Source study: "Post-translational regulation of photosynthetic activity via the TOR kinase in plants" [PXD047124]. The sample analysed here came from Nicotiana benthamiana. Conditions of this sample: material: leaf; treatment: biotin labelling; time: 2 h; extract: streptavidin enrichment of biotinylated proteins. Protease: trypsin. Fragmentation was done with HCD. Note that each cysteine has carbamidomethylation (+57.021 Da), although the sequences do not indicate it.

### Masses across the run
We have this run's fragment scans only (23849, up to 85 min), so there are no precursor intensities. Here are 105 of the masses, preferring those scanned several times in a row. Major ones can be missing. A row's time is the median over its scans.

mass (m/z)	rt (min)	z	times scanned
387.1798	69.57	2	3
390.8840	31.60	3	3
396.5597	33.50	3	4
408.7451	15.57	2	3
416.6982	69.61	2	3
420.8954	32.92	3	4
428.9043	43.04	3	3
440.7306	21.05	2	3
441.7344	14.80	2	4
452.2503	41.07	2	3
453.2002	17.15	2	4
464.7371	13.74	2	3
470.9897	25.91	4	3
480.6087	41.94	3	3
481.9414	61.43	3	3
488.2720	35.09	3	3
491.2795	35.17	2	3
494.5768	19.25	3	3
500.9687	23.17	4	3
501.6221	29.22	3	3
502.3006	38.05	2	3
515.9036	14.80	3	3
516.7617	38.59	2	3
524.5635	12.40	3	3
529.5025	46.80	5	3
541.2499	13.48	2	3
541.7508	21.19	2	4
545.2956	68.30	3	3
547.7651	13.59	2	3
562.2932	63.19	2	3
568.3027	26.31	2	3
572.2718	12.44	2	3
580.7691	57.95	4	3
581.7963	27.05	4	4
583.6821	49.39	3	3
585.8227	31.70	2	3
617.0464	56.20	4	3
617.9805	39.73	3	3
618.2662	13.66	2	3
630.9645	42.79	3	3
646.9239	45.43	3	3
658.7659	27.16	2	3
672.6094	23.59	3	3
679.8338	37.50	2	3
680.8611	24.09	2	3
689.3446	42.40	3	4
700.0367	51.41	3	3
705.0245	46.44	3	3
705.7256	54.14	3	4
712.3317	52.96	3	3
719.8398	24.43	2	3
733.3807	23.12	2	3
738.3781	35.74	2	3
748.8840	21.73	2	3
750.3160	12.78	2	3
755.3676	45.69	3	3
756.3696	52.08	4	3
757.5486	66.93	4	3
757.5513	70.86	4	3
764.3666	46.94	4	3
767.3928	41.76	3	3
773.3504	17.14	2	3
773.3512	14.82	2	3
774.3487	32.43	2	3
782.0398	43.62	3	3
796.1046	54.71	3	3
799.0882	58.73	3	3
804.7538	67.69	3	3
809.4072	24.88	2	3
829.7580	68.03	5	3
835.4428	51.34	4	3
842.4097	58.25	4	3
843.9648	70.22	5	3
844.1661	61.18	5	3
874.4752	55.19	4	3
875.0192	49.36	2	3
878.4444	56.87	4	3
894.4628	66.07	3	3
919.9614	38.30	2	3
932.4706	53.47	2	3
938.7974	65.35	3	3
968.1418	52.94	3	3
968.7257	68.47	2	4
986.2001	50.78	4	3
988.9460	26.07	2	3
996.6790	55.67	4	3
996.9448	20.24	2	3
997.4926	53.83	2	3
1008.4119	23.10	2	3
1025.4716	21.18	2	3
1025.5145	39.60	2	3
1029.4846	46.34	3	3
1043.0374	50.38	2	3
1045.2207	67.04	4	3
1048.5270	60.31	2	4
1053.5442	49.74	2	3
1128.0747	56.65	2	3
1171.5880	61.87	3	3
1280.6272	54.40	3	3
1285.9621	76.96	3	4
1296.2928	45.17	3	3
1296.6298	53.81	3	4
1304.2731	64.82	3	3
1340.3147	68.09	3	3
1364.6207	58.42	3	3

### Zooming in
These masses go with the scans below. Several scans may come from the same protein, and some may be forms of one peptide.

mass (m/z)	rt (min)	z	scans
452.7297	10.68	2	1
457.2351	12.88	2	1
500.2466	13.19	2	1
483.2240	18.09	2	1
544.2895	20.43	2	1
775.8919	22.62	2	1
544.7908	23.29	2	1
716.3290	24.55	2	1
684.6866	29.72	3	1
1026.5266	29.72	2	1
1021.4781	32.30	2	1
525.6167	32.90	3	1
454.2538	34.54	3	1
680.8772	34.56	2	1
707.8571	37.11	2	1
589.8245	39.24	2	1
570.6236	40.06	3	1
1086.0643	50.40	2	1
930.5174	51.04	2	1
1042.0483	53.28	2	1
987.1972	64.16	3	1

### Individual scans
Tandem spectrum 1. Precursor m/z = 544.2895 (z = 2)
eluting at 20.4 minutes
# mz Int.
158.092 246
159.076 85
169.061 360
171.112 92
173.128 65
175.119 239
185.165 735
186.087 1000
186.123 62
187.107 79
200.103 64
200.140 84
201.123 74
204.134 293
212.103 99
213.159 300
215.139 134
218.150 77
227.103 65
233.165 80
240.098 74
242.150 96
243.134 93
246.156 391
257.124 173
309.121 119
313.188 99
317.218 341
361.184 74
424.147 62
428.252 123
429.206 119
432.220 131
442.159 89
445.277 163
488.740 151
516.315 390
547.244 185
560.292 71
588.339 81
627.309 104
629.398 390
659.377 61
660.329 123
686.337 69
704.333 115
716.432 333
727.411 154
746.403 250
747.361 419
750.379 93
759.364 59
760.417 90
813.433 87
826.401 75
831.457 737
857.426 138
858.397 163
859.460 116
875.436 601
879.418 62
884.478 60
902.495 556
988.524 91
Best hit: VLQSLDADAR (99%)
Peaks accounted for: y1 (175.119), y2 (246.156), y3 (361.184), y4 (432.220), y5 (547.244), y6 (660.329), y7 (747.361), y8 (875.436), y9 (988.524), b2 (213.159), b4 (428.252), b7 (727.411), y1-NH3 (158.092), y8-H2O (857.426), y8-NH3 (858.397), y8-H2O++ (429.206), a2 (185.165)
Looks chimeric with: ANANSLAQLGK [z=2] - b2 (186.087), y2 (204.134), b3 (257.124), y3 (317.218), y4 (445.277), y5 (516.315), y6 (629.398), y7 (716.432)

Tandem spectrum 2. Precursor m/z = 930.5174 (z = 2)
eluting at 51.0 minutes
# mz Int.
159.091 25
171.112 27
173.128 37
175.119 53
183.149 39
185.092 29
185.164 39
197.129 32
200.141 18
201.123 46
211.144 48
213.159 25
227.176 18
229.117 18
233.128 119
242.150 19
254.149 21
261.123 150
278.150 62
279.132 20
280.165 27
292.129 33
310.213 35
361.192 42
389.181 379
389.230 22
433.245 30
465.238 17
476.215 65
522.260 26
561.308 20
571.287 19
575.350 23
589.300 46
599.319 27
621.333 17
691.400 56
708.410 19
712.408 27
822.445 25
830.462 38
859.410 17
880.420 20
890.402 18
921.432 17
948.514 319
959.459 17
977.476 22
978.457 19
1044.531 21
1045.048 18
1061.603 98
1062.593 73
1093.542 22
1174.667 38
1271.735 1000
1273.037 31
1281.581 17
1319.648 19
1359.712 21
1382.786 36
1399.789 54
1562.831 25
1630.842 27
Best hit: LSPYQPILPFEVLSTR (99%)
Peaks accounted for: y1 (175.119), y5 (575.350), y8 (948.514), y9 (1061.603), y10 (1174.667), y11 (1271.735), y12 (1399.789), y14++ (830.462), b2 (201.123), b5 (589.300), y12-NH3 (1382.786), y12-H2O++ (691.400), b3-H2O (280.165), b5-H2O (571.287), a2 (173.128), internal-PI-CO (183.149), internal-SP (185.092), internal-VL-CO (185.164), internal-PI (211.144), internal-VL (213.159), internal-IL (227.176), internal-EV (229.117), internal-PY-CO (233.128), internal-PY (261.123), internal-YQ (292.129), internal-PYQ (389.181), internal-SPYQ (476.215), internal-PYQPI (599.319)

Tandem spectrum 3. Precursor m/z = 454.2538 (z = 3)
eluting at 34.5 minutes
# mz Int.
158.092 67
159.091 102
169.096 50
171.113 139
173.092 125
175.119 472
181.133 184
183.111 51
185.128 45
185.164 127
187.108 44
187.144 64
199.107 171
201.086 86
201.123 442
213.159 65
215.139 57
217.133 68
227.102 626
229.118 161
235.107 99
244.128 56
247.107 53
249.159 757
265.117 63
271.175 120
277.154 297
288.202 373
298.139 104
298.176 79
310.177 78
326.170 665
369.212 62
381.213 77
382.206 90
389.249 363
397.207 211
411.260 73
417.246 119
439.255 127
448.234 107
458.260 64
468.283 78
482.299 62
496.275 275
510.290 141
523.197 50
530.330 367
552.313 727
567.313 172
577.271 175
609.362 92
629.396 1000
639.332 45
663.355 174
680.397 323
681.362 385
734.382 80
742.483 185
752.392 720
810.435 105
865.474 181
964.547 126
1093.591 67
Best hit: VAPEVIAEYTIR (99%)
Peaks accounted for: y1 (175.119), y2 (288.202), y3 (389.249), y4 (552.313), y5 (681.362), y6 (752.392), y7 (865.474), y8 (964.547), y9 (1093.591), b2 (171.113), b4 (397.207), b5 (496.275), b6 (609.362), b7 (680.397), y1-NH3 (158.092), y2-NH3 (271.175), y6-H2O (734.382), a4 (369.212), a5 (468.283), internal-APE (298.139), internal-PEV (326.170), internal-PEVI (439.255), internal-PEVIA (510.290), internal-PEVIAE (639.332)

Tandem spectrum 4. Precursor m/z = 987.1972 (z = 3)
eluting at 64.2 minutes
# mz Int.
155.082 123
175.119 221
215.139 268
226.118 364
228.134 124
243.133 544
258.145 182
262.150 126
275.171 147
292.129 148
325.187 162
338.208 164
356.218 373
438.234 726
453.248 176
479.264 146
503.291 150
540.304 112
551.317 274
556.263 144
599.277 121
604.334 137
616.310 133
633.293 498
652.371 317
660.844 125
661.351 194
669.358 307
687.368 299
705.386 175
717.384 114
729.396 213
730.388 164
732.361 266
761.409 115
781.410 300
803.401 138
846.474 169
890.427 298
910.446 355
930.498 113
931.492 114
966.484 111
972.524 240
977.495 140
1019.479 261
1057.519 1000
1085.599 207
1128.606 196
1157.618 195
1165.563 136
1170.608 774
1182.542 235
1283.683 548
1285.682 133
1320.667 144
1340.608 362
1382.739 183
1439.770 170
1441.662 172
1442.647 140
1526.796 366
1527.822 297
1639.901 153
Best hit: ELLFTTPGAVQYLSGVILFEETLYQK (99%)
Peaks accounted for: y2 (275.171), y3 (438.234), y4 (551.317), y5 (652.371), y6 (781.410), y7 (910.446), y8 (1057.519), y9 (1170.608), y10 (1283.683), y11 (1382.739), y12 (1439.770), y13 (1526.796), y14 (1639.901), b2 (243.133), b3 (356.218), b4 (503.291), b5 (604.334), b6 (705.386), b9 (930.498), b11 (1157.618), b12 (1320.667), y2-NH3 (258.145), b3-H2O (338.208), b6-H2O (687.368), a2 (215.139), internal-PG (155.082), internal-PGA (226.118), internal-VQ (228.134), internal-QY (292.129), internal-PGAV (325.187), internal-PGAVQ (453.248), internal-PGAVQY (616.310)

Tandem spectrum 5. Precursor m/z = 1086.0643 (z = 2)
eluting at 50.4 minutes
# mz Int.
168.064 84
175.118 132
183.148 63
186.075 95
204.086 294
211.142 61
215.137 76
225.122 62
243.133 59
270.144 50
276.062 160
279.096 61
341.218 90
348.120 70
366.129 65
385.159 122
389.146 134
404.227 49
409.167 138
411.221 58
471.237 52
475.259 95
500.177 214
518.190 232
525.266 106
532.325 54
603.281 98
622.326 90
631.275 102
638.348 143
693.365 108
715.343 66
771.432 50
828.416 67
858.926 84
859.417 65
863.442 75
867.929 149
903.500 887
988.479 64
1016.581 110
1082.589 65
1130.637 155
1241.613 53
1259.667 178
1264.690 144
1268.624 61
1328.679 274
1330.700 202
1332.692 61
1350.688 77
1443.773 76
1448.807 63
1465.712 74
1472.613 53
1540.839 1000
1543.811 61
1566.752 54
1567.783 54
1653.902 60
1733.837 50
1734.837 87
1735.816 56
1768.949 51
Best hit: ELCDLPLAENIPIAFNSVR (99%)
Peaks accounted for: y1 (175.118), y4 (475.259), y5 (622.326), y6 (693.365), y8 (903.500), y9 (1016.581), y10 (1130.637), y11 (1259.667), y12 (1330.700), y13 (1443.773), y14 (1540.839), y15 (1653.902), y16 (1768.949), b2 (243.133), b4 (518.190), b5 (631.275), b11 (1268.624), b2-H2O (225.122), b4-H2O (500.177), a2 (215.137), a5 (603.281), internal-LP-CO (183.148), internal-LP (211.142), internal-CD (276.062), internal-LCD (389.146), internal-PLAE (411.221), internal-PLAEN (525.266), internal-PLAENI (638.348)

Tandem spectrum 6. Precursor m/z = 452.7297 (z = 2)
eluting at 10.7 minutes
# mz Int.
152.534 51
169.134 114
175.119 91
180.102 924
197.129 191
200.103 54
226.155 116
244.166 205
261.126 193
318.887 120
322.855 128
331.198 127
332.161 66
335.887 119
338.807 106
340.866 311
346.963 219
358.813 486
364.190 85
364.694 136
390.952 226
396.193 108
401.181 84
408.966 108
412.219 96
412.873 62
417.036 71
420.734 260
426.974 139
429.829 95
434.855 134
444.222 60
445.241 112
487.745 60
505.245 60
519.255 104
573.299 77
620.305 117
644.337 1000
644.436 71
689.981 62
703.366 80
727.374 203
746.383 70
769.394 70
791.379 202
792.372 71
Best hit: LM(ox)AQNSPK (99%)
Peaks accounted for: y2 (244.166), y3 (331.198), y4 (445.241), y5 (573.299), y6 (644.337), y7 (791.379), y7++ (396.193), b2 (261.126), b3 (332.161), y2-H2O (226.155), y7-CH4SO (727.374), y7-CH4SO++ (364.190), b2-CH4SO (197.129), p-CH4SO++ (420.734), p-NH3++ (444.222), internal-AQNS (401.181)

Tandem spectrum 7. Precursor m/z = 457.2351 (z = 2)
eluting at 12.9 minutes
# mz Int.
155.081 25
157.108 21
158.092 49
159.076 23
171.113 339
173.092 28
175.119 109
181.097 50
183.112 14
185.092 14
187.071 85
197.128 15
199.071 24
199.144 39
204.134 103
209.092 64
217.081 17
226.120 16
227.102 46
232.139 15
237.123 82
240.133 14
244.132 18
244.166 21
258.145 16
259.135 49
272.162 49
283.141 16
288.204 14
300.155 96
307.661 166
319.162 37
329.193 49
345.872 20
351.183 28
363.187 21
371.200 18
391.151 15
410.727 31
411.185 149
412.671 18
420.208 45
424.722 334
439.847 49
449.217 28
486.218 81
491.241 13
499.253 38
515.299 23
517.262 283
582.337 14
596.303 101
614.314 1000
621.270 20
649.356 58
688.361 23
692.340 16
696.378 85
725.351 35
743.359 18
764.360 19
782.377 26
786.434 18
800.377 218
Best hit: LGEPPTDGK (99%)
Peaks accounted for: y2 (204.134), y3 (319.162), y4 (420.208), y5 (517.262), y5++ (259.135), y6 (614.314), y6++ (307.661), y7 (743.359), y8 (800.377), b2 (171.113), b3 (300.155), y5-H2O (499.253), y6-H2O (596.303), y7-H2O (725.351), a3 (272.162), internal-GE-CO (159.076), internal-GE (187.071), internal-TD-H2O (199.071), internal-EP-H2O (209.092), internal-TD (217.081), internal-EP (227.102), internal-PPTD (411.185)

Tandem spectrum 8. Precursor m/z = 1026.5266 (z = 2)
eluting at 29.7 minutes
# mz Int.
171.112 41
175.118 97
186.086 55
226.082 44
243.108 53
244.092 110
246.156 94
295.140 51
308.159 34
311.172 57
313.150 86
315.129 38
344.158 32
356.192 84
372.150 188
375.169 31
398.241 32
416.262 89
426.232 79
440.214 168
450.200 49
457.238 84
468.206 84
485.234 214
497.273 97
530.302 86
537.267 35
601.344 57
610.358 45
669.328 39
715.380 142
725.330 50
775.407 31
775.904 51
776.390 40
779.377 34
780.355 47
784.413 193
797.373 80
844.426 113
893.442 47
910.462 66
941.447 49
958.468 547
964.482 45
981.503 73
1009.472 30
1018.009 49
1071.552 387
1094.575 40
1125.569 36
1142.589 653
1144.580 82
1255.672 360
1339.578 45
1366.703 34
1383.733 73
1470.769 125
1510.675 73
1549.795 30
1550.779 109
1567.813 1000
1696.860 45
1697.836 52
Best hit: IGANEPSQLAINENANGLAR (99%)
Peaks accounted for: y1 (175.118), y2 (246.156), y4 (416.262), y5 (530.302), y6 (601.344), y7 (715.380), y8 (844.426), y9 (958.468), y10 (1071.552), y11 (1142.589), y12 (1255.672), y13 (1383.733), y14 (1470.769), y15 (1567.813), y15++ (784.413), y16 (1696.860), b2 (171.112), b4 (356.192), b5 (485.234), b8 (797.373), b9 (910.462), b10 (981.503), b11 (1094.575), y9-NH3 (941.447), y11-NH3 (1125.569), y13-NH3 (1366.703), y15-H2O (1549.795), y15-NH3 (1550.779), y15-H2O++ (775.407), y15-NH3++ (775.904), b5-NH3 (468.206), b8-NH3 (780.355), b9-NH3 (893.442), a5 (457.238), p-NH3++ (1018.009), internal-AN (186.086), internal-NE-H2O (226.082), internal-GAN (243.108), internal-NE (244.092), internal-PSQ-H2O (295.140), internal-PSQ (313.150), internal-ANE (315.129), internal-GANE (372.150), internal-PSQL (426.232), internal-PSQLA (497.273), internal-PSQLAI (610.358)

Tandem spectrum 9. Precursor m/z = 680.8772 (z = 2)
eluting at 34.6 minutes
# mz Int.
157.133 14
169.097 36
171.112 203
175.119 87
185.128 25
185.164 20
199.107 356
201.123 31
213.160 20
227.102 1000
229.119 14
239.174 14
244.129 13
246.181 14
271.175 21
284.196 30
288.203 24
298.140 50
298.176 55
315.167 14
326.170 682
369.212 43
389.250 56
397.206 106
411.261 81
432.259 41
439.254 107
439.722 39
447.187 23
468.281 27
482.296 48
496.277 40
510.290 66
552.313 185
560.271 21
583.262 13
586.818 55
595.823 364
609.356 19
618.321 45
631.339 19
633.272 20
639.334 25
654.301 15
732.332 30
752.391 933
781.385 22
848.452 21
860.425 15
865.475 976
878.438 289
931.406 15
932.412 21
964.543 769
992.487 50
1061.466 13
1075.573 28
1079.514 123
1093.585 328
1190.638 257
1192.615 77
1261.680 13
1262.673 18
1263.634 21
Same neutral mass as scan 3, in a different charge state and at about the same time. The peaks in common include that scan's y1, y2, y3, y4, y6, y7, y8 and y9.
Best hit: VAPEVIAEYTIR (99%)
Peaks accounted for: y1 (175.119), y2 (288.203), y3 (389.250), y4 (552.313), y6 (752.391), y7 (865.475), y8 (964.543), y9 (1093.585), y10 (1190.638), y10++ (595.823), y11 (1261.680), y11++ (631.339), b2 (171.112), b4 (397.206), b5 (496.277), b6 (609.356), y2-NH3 (271.175), y7-NH3 (848.452), y9-H2O (1075.573), y10-H2O++ (586.818), a4 (369.212), a5 (468.281), internal-IA-CO (157.133), internal-AP (169.097), internal-IA (185.128), internal-VI-CO (185.164), internal-PE-CO (199.107), internal-EV-CO (201.123), internal-VI (213.160), internal-PE (227.102), internal-EV (229.119), internal-APE (298.140), internal-PEV (326.170), internal-PEVI (439.254), internal-PEVIA (510.290), internal-PEVIAE (639.334), y11 isotope (1262.673)
Looks chimeric with: VALSNPYGEWVK [z=2] - y2 (246.181), b3 (284.196), y3 (432.259), y5 (618.321), y6 (781.385), y7 (878.438), y8 (992.487), y9 (1079.514), y11 (1263.634)

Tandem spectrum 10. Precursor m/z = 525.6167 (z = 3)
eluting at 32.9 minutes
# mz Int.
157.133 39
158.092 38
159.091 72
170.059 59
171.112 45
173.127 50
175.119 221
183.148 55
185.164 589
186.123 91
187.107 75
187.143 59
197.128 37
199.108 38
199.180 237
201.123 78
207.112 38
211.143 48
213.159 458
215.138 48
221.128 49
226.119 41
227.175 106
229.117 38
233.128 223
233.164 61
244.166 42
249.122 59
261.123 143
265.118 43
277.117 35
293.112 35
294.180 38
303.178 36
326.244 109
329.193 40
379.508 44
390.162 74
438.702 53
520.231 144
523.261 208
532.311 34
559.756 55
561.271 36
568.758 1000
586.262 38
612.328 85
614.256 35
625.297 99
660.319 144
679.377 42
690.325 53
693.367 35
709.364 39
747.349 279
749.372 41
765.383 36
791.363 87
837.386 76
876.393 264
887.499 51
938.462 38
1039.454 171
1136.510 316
Best hit: LVILPYESHGYGAR (99%)
Peaks accounted for: y1 (175.119), y3 (303.178), y5 (523.261), y6 (660.319), y7 (747.349), y8 (876.393), y8++ (438.702), y9 (1039.454), y9++ (520.231), y10 (1136.510), y10++ (568.758), y11++ (625.297), b2 (213.159), b3 (326.244), y1-NH3 (158.092), y10-H2O++ (559.756), a2 (185.164), internal-LP-CO (183.148), internal-IL-CO (199.180), internal-LP (211.143), internal-IL (227.175), internal-PY-CO (233.128), internal-PY (261.123), internal-YE-CO (265.118), internal-YE (293.112), internal-PYE (390.162), internal-PYESH (614.256)

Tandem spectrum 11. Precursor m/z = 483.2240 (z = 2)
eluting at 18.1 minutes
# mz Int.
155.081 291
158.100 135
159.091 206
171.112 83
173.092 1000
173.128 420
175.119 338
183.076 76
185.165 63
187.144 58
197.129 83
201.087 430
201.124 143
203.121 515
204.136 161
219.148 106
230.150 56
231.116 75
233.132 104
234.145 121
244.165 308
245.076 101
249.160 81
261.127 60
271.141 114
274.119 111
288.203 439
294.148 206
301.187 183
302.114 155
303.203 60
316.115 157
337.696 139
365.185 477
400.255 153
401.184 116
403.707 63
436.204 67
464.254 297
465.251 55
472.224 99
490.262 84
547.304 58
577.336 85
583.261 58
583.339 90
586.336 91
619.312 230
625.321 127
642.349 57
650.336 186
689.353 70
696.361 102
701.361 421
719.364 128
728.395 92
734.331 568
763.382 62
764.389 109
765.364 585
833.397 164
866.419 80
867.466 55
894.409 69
Best hit: AEDWVAM(ox)K (99%)
Peaks accounted for: y2 (294.148), y3 (365.185), y4 (464.254), y5 (650.336), y6 (765.364), y7 (894.409), b2 (201.087), b3 (316.115), y2-CH4SO (230.150), y3-CH4SO (301.187), y4-CH4SO (400.255), y5-CH4SO (586.336), y6-CH4SO (701.361), b2-H2O (183.076), b5-H2O (583.261), a2 (173.092), internal-DWV (401.184), Imm-W (159.091)

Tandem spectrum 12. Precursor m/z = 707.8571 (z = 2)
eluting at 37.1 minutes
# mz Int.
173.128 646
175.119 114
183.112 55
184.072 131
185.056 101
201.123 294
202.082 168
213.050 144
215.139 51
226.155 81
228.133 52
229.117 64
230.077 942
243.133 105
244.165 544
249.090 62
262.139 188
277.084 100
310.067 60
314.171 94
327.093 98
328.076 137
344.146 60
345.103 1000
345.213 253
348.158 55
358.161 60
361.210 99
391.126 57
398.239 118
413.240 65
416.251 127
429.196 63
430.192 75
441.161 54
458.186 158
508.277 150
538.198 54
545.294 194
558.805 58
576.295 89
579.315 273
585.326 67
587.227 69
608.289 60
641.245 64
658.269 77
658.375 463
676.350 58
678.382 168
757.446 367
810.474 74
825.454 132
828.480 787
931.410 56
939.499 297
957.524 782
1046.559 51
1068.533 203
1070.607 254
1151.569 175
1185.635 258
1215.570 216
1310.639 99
Best hit: NDDLEAVLEATPK (99%)
Peaks accounted for: y2 (244.165), y3 (345.213), y4 (416.251), y5 (545.294), y6 (658.375), y7 (757.446), y8 (828.480), y9 (957.524), y10 (1070.607), y11 (1185.635), b2 (230.077), b3 (345.103), b4 (458.186), b5 (587.227), b6 (658.269), y2-H2O (226.155), y4-H2O (398.239), y8-H2O (810.474), b2-NH3 (213.050), b3-H2O (327.093), b3-NH3 (328.076), b4-NH3 (441.161), b6-NH3 (641.245), a2 (202.082), a4 (430.192), internal-LE-CO (215.139), internal-DL (229.117), internal-LE (243.133), internal-LEA (314.171), internal-DDL (344.146), internal-DLE (358.161), internal-LEAV (413.240), internal-DLEA (429.196)
Looks chimeric with: TVM(ox)ENFVAFVDK [z=2] - b2 (201.123), y2 (262.139), b3 (348.158), y3 (361.210), y4 (508.277), y5 (579.315), y6 (678.382), y7 (825.454), y9 (1068.533), y10 (1215.570)

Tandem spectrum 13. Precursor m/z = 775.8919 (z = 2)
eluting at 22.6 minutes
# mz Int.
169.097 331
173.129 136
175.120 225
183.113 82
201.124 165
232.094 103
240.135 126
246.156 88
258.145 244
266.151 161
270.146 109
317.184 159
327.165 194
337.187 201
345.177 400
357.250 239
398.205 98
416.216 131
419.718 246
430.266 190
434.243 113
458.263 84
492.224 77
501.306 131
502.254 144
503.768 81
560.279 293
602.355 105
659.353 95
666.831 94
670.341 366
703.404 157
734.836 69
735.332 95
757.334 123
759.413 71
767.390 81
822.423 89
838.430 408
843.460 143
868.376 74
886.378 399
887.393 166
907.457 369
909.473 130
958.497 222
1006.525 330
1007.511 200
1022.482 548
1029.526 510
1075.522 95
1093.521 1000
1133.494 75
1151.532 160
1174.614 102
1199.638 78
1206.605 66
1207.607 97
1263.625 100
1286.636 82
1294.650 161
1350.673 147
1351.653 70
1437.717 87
Best hit: ISSGIADGM(ox)TTGSPIK (99%)
Peaks accounted for: y3 (357.250), y5 (501.306), y6 (602.355), y7 (703.404), y9 (907.457), y10 (1022.482), y11 (1093.521), y12 (1206.605), y13 (1263.625), y14 (1350.673), b2 (201.124), b4 (345.177), b5 (458.263), y9-CH4SO (843.460), y11-CH4SO (1029.526), y11-H2O (1075.522), y14-H2O++ (666.831), b2-H2O (183.113), b3-H2O (270.146), b4-H2O (327.165), a2 (173.129), a4 (317.184), a5 (430.266), internal-SSG (232.094), internal-SGI-H2O (240.135), internal-SGI (258.145), y12 isotope (1207.607)

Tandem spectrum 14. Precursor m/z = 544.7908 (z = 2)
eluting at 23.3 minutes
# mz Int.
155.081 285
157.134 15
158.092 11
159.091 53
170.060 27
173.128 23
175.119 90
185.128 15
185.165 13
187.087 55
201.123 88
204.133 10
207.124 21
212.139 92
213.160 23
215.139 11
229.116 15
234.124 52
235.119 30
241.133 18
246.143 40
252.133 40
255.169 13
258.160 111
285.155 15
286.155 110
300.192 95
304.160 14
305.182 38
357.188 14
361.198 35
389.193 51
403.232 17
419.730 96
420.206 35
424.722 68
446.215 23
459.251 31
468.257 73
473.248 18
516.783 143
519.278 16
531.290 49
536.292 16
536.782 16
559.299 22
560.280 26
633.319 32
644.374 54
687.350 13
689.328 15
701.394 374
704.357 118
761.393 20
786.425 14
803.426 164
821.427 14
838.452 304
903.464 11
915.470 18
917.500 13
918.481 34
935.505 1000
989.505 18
Best hit: VWVANVDTGK (99%)
Peaks accounted for: y2 (204.133), y3 (305.182), y4 (420.206), y5 (519.278), y6 (633.319), y7 (704.357), y8 (803.426), y9 (989.505), b2 (286.155), a2 (258.160), Imm-W (159.091)

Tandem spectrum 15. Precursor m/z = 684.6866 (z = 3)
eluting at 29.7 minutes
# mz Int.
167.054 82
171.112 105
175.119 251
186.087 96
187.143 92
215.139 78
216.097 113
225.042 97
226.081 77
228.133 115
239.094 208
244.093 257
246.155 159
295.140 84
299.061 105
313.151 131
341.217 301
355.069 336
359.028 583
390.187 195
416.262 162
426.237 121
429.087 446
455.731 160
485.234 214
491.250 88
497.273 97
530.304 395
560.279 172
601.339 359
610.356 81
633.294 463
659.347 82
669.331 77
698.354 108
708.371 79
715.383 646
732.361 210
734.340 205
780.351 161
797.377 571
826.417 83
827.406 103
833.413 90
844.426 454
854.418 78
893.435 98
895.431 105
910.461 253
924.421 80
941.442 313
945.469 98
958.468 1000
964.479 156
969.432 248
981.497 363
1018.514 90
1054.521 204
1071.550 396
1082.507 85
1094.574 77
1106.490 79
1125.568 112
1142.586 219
Same neutral mass as scan 8, at another charge and at about the same time. Recurring here: scan 8's y4, y5, y6, y7, y8, y9, y10 and y11.
Best hit: IGANEPSQLAINENANGLAR (99%)
Peaks accounted for: y1 (175.119), y2 (246.155), y4 (416.262), y5 (530.304), y6 (601.339), y7 (715.383), y8 (844.426), y9 (958.468), y10 (1071.550), y11 (1142.586), b2 (171.112), b5 (485.234), b8 (797.377), b9 (910.461), b10 (981.497), b11 (1094.574), y7-NH3 (698.354), y8-H2O (826.417), y8-NH3 (827.406), y9-NH3 (941.442), y10-NH3 (1054.521), y11-NH3 (1125.568), b8-NH3 (780.351), b9-NH3 (893.435), b10-NH3 (964.479), internal-AN (186.087), internal-SQ (216.097), internal-NE-H2O (226.081), internal-IN (228.133), internal-NE (244.093), internal-PSQ-H2O (295.140), internal-PSQ (313.151), internal-PSQL (426.237), internal-PSQLA (497.273), internal-PSQLAI (610.356)

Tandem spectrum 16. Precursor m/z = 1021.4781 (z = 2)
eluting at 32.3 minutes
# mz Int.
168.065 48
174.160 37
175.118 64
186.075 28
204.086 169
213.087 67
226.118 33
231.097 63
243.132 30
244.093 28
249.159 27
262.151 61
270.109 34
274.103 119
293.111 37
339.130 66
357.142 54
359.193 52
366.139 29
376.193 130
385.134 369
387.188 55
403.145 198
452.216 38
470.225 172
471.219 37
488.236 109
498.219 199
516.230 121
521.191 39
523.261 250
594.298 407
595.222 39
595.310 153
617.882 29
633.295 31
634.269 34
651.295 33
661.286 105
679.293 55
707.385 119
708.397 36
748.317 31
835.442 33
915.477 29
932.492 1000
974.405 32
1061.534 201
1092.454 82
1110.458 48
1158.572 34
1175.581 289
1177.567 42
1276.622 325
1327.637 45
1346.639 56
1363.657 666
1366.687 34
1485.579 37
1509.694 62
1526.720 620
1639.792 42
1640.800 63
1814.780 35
Best hit: ETGDIYSTNEPQIAFNSR (99%)
Peaks accounted for: y1 (175.118), y2 (262.151), y3 (376.193), y4 (523.261), y5 (594.298), y6 (707.385), y7 (835.442), y8 (932.492), y9 (1061.534), y10 (1175.581), y11 (1276.622), y12 (1363.657), y13 (1526.720), y14 (1639.792), b2 (231.097), b4 (403.145), b5 (516.230), b6 (679.293), b10 (1110.458), y12-NH3 (1346.639), y13-NH3 (1509.694), b2-H2O (213.087), b3-H2O (270.109), b4-H2O (385.134), b5-H2O (498.219), b6-H2O (661.286), b7-H2O (748.317), b10-H2O (1092.454), a5 (488.236), a6 (651.295), internal-PQ (226.118), internal-NE (244.093), internal-TGD (274.103), internal-TGDI (387.188), y14 isotope (1640.800)

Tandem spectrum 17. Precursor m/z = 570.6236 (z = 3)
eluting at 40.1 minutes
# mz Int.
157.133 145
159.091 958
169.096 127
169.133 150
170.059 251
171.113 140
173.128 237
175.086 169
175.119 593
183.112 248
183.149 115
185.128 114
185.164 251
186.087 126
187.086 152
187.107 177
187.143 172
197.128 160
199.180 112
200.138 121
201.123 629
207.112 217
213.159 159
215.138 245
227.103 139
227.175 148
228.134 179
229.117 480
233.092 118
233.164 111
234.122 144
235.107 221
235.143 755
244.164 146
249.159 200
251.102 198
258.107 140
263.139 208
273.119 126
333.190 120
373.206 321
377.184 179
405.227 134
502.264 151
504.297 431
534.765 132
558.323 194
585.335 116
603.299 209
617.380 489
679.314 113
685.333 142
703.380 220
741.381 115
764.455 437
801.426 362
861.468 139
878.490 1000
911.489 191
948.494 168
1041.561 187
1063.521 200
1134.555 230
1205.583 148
Best hit: LDLYAADFGWGKPEK (99%)
Peaks accounted for: y3 (373.206), y3++ (187.107), y5 (558.323), y7 (801.426), y8 (948.494), y9 (1063.521), y10 (1134.555), y11 (1205.583), y11++ (603.299), y13++ (741.381), b2 (229.117), a2 (201.123), internal-AAD (258.107), Imm-W (159.091)
Looks chimeric with: VYNFIVMVR [z=2] - y1 (175.119), b2 (263.139), y3 (405.227), y4 (504.297), y5 (617.380), y7 (878.490)

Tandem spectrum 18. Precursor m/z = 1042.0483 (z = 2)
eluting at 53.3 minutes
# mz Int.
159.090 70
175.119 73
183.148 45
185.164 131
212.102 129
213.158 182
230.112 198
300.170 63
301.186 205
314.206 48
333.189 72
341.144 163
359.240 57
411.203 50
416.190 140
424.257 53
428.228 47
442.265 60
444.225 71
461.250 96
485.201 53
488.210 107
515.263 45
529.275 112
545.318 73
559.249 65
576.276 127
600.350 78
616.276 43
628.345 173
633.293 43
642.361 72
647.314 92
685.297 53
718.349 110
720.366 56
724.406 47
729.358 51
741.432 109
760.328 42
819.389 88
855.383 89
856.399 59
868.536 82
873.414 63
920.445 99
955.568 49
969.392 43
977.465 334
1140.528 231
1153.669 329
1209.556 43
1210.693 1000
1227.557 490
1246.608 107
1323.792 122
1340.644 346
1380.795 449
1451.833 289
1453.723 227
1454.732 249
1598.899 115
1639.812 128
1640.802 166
Best hit: GSPNEFAGIGPTSPLLWLAR (99%)
Peaks accounted for: y1 (175.119), y3 (359.240), y4 (545.318), y7 (868.536), y8 (955.568), y10 (1153.669), y11 (1210.693), y12 (1323.792), y13 (1380.795), y14 (1451.833), y15 (1598.899), b5 (485.201), b8 (760.328), b9 (873.414), b7-H2O (685.297), internal-PNE (341.144), internal-PNEF (488.210), internal-PNEFA (559.249), Imm-W (159.090)

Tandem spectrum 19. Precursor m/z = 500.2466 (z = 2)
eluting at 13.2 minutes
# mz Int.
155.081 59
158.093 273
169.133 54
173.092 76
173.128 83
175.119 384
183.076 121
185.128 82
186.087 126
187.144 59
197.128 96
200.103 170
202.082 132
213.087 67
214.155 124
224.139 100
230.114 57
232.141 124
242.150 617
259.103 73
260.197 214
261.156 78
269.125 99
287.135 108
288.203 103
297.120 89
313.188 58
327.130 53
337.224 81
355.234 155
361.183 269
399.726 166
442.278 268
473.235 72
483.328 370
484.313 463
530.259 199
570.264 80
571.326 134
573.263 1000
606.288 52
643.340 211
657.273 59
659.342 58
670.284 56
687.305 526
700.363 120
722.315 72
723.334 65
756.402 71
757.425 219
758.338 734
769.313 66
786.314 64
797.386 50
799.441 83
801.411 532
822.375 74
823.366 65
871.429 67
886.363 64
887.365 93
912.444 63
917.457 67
Best hit: GAIANPDEGR (99%)
Peaks accounted for: y1 (175.119), y2 (232.141), y3 (361.183), y5 (573.263), y5++ (287.135), y6 (687.305), y7 (758.338), y8 (871.429), b3 (242.150), b4 (313.188), y1-NH3 (158.093), y6-NH3 (670.284), b3-H2O (224.139), a3 (214.155), internal-AI (185.128), internal-AN (186.087), internal-PD (213.087), internal-NPD (327.130)

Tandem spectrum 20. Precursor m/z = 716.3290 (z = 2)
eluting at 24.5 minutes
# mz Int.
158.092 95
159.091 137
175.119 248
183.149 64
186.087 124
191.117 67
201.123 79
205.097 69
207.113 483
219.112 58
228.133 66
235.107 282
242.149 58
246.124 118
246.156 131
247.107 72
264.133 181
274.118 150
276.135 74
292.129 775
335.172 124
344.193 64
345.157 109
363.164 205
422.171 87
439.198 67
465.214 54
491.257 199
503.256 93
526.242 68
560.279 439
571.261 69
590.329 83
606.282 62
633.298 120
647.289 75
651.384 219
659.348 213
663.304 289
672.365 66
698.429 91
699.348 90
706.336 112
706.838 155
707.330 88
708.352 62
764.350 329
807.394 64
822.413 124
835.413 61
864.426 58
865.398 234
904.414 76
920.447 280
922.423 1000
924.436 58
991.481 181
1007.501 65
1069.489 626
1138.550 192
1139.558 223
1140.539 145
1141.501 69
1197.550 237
Best hit: SFGAFGTTGDTNTR (99%)
Peaks accounted for: y1 (175.119), y4 (491.257), y5 (606.282), y6 (663.304), y7 (764.350), y8 (865.398), y9 (922.423), y10 (1069.489), y11 (1140.539), y12 (1197.550), b2 (235.107), b3 (292.129), b4 (363.164), y1-NH3 (158.092), y9-H2O (904.414), y10-H2O++ (526.242), b3-H2O (274.118), b4-H2O (345.157), a2 (207.113), a3 (264.133), a4 (335.172), p-H2O++ (707.330), internal-AF-CO (191.117), internal-FG (205.097), internal-AF (219.112), internal-FGA (276.135)

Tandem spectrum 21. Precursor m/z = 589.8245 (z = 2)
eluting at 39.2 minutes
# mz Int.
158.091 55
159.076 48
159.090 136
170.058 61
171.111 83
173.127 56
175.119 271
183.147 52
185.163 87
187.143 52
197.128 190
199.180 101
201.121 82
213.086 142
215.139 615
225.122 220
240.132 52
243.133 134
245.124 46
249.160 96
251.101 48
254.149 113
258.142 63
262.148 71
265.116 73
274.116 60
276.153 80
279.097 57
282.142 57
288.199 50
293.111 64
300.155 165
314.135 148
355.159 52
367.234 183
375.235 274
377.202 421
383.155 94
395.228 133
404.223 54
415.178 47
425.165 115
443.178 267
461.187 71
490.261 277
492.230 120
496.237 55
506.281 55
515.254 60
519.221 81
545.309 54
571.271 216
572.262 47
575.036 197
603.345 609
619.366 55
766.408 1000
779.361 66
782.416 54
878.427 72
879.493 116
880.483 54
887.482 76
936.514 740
Best hit: ELGLYLDISR (99%)
Peaks accounted for: y1 (175.119), y2 (262.148), y3 (375.235), y4 (490.261), y5 (603.345), y6 (766.408), y7 (879.493), y8 (936.514), b2 (243.133), b3 (300.155), y1-NH3 (158.091), y2-NH3 (245.124), b2-H2O (225.122), b3-H2O (282.142), b4-H2O (395.228), a2 (215.139), internal-LG (171.111), internal-IS-CO (173.127), internal-IS (201.121)

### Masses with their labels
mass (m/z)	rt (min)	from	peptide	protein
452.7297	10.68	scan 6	LM(ox)AQNSPK	Molybdate-anion transporter (A0A1U7XZ10)
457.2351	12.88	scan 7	LGEPPTDGK	Uncharacterized protein LOC104210232 (A0A1U7UT42)
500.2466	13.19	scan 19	GAIANPDEGR	Glucose-6-phosphate isomerase (A0A1U7W784)
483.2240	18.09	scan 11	AEDWVAM(ox)K	Molybdate-anion transporter (A0A1U7XZ10)
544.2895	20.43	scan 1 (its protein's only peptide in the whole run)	VLQSLDADAR	Isoleucine--tRNA ligase, chloroplastic/mitochondrial isoform X1 (A0AC58SKU5) (rests on one peptide)
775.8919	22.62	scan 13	ISSGIADGM(ox)TTGSPIK	Chorismate synthase (A0A1U7WWY9)
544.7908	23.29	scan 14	VWVANVDTGK	Probable glutamyl endopeptidase, chloroplastic (A0A1U7W3Q2)
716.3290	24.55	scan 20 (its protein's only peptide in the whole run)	SFGAFGTTGDTNTR	Chn134 (rests on one peptide)
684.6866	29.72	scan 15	IGANEPSQLAINENANGLAR	Fructose-bisphosphate aldolase (A0A1U7XHJ7)
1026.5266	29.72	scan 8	IGANEPSQLAINENANGLAR	Fructose-bisphosphate aldolase (A0A1U7XHJ7)
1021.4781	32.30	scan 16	ETGDIYSTNEPQIAFNSR	21D7
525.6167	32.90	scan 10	LVILPYESHGYGAR	Probable glutamyl endopeptidase, chloroplastic (A0A1U7W3Q2)
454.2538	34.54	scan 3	VAPEVIAEYTIR	Fructose-bisphosphate aldolase (A0A1U7XHJ7)
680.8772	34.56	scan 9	VAPEVIAEYTIR	Fructose-bisphosphate aldolase (A0A1U7XHJ7)
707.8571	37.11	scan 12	NDDLEAVLEATPK	Uncharacterized protein LOC104210232 (A0A1U7UT42)
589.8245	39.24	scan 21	ELGLYLDISR	Glucose-6-phosphate isomerase (A0A1U7W784)
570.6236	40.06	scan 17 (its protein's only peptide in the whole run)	LDLYAADFGWGKPEK	Malonyltransferase (A0A288UJC0) (rests on one peptide)
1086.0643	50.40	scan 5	ELCDLPLAENIPIAFNSVR	Probable glutamyl endopeptidase, chloroplastic (A0A1U7W3Q2)
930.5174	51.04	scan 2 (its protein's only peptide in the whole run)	LSPYQPILPFEVLSTR	HPA (rests on one peptide)
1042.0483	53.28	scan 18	GSPNEFAGIGPTSPLLWLAR	Probable glutamyl endopeptidase, chloroplastic (A0A1U7W3Q2)
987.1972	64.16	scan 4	ELLFTTPGAVQYLSGVILFEETLYQK	Fructose-bisphosphate aldolase (A0A1U7XHJ7)

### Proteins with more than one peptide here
- Scans 3, 4, 8, 9 and 15: 3 peptides of Fructose-bisphosphate aldolase (LOC104236811, A0A1U7XHJ7, Nicotiana sylvestris). These scans cover residues 57-82, 149-168 and 238-249 of its 358 residues.
- Scans 5, 10, 14 and 18: 4 peptides of Probable glutamyl endopeptidase, chloroplastic (LOC104224688, A0A1U7W3Q2, Nicotiana sylvestris). These scans cover residues 234-243, 393-411, 705-724 and 880-893 of its 975 residues.
- Scans 6 and 11: 2 peptides of Molybdate-anion transporter (LOC104242745, A0A1U7XZ10, Nicotiana sylvestris). These scans cover residues 305-312 and 443-450 of its 462 residues.
- Scans 7 and 12: 2 peptides of Uncharacterized protein LOC104210232 (LOC104210232, A0A1U7UT42, Nicotiana sylvestris). These scans cover residues 97-109 and 147-155 of its 310 residues.
- Scans 19 and 21: 2 peptides of Glucose-6-phosphate isomerase (LOC104220853, A0A1U7W784, Nicotiana sylvestris). These scans cover residues 91-100 and 128-137 of its 615 residues.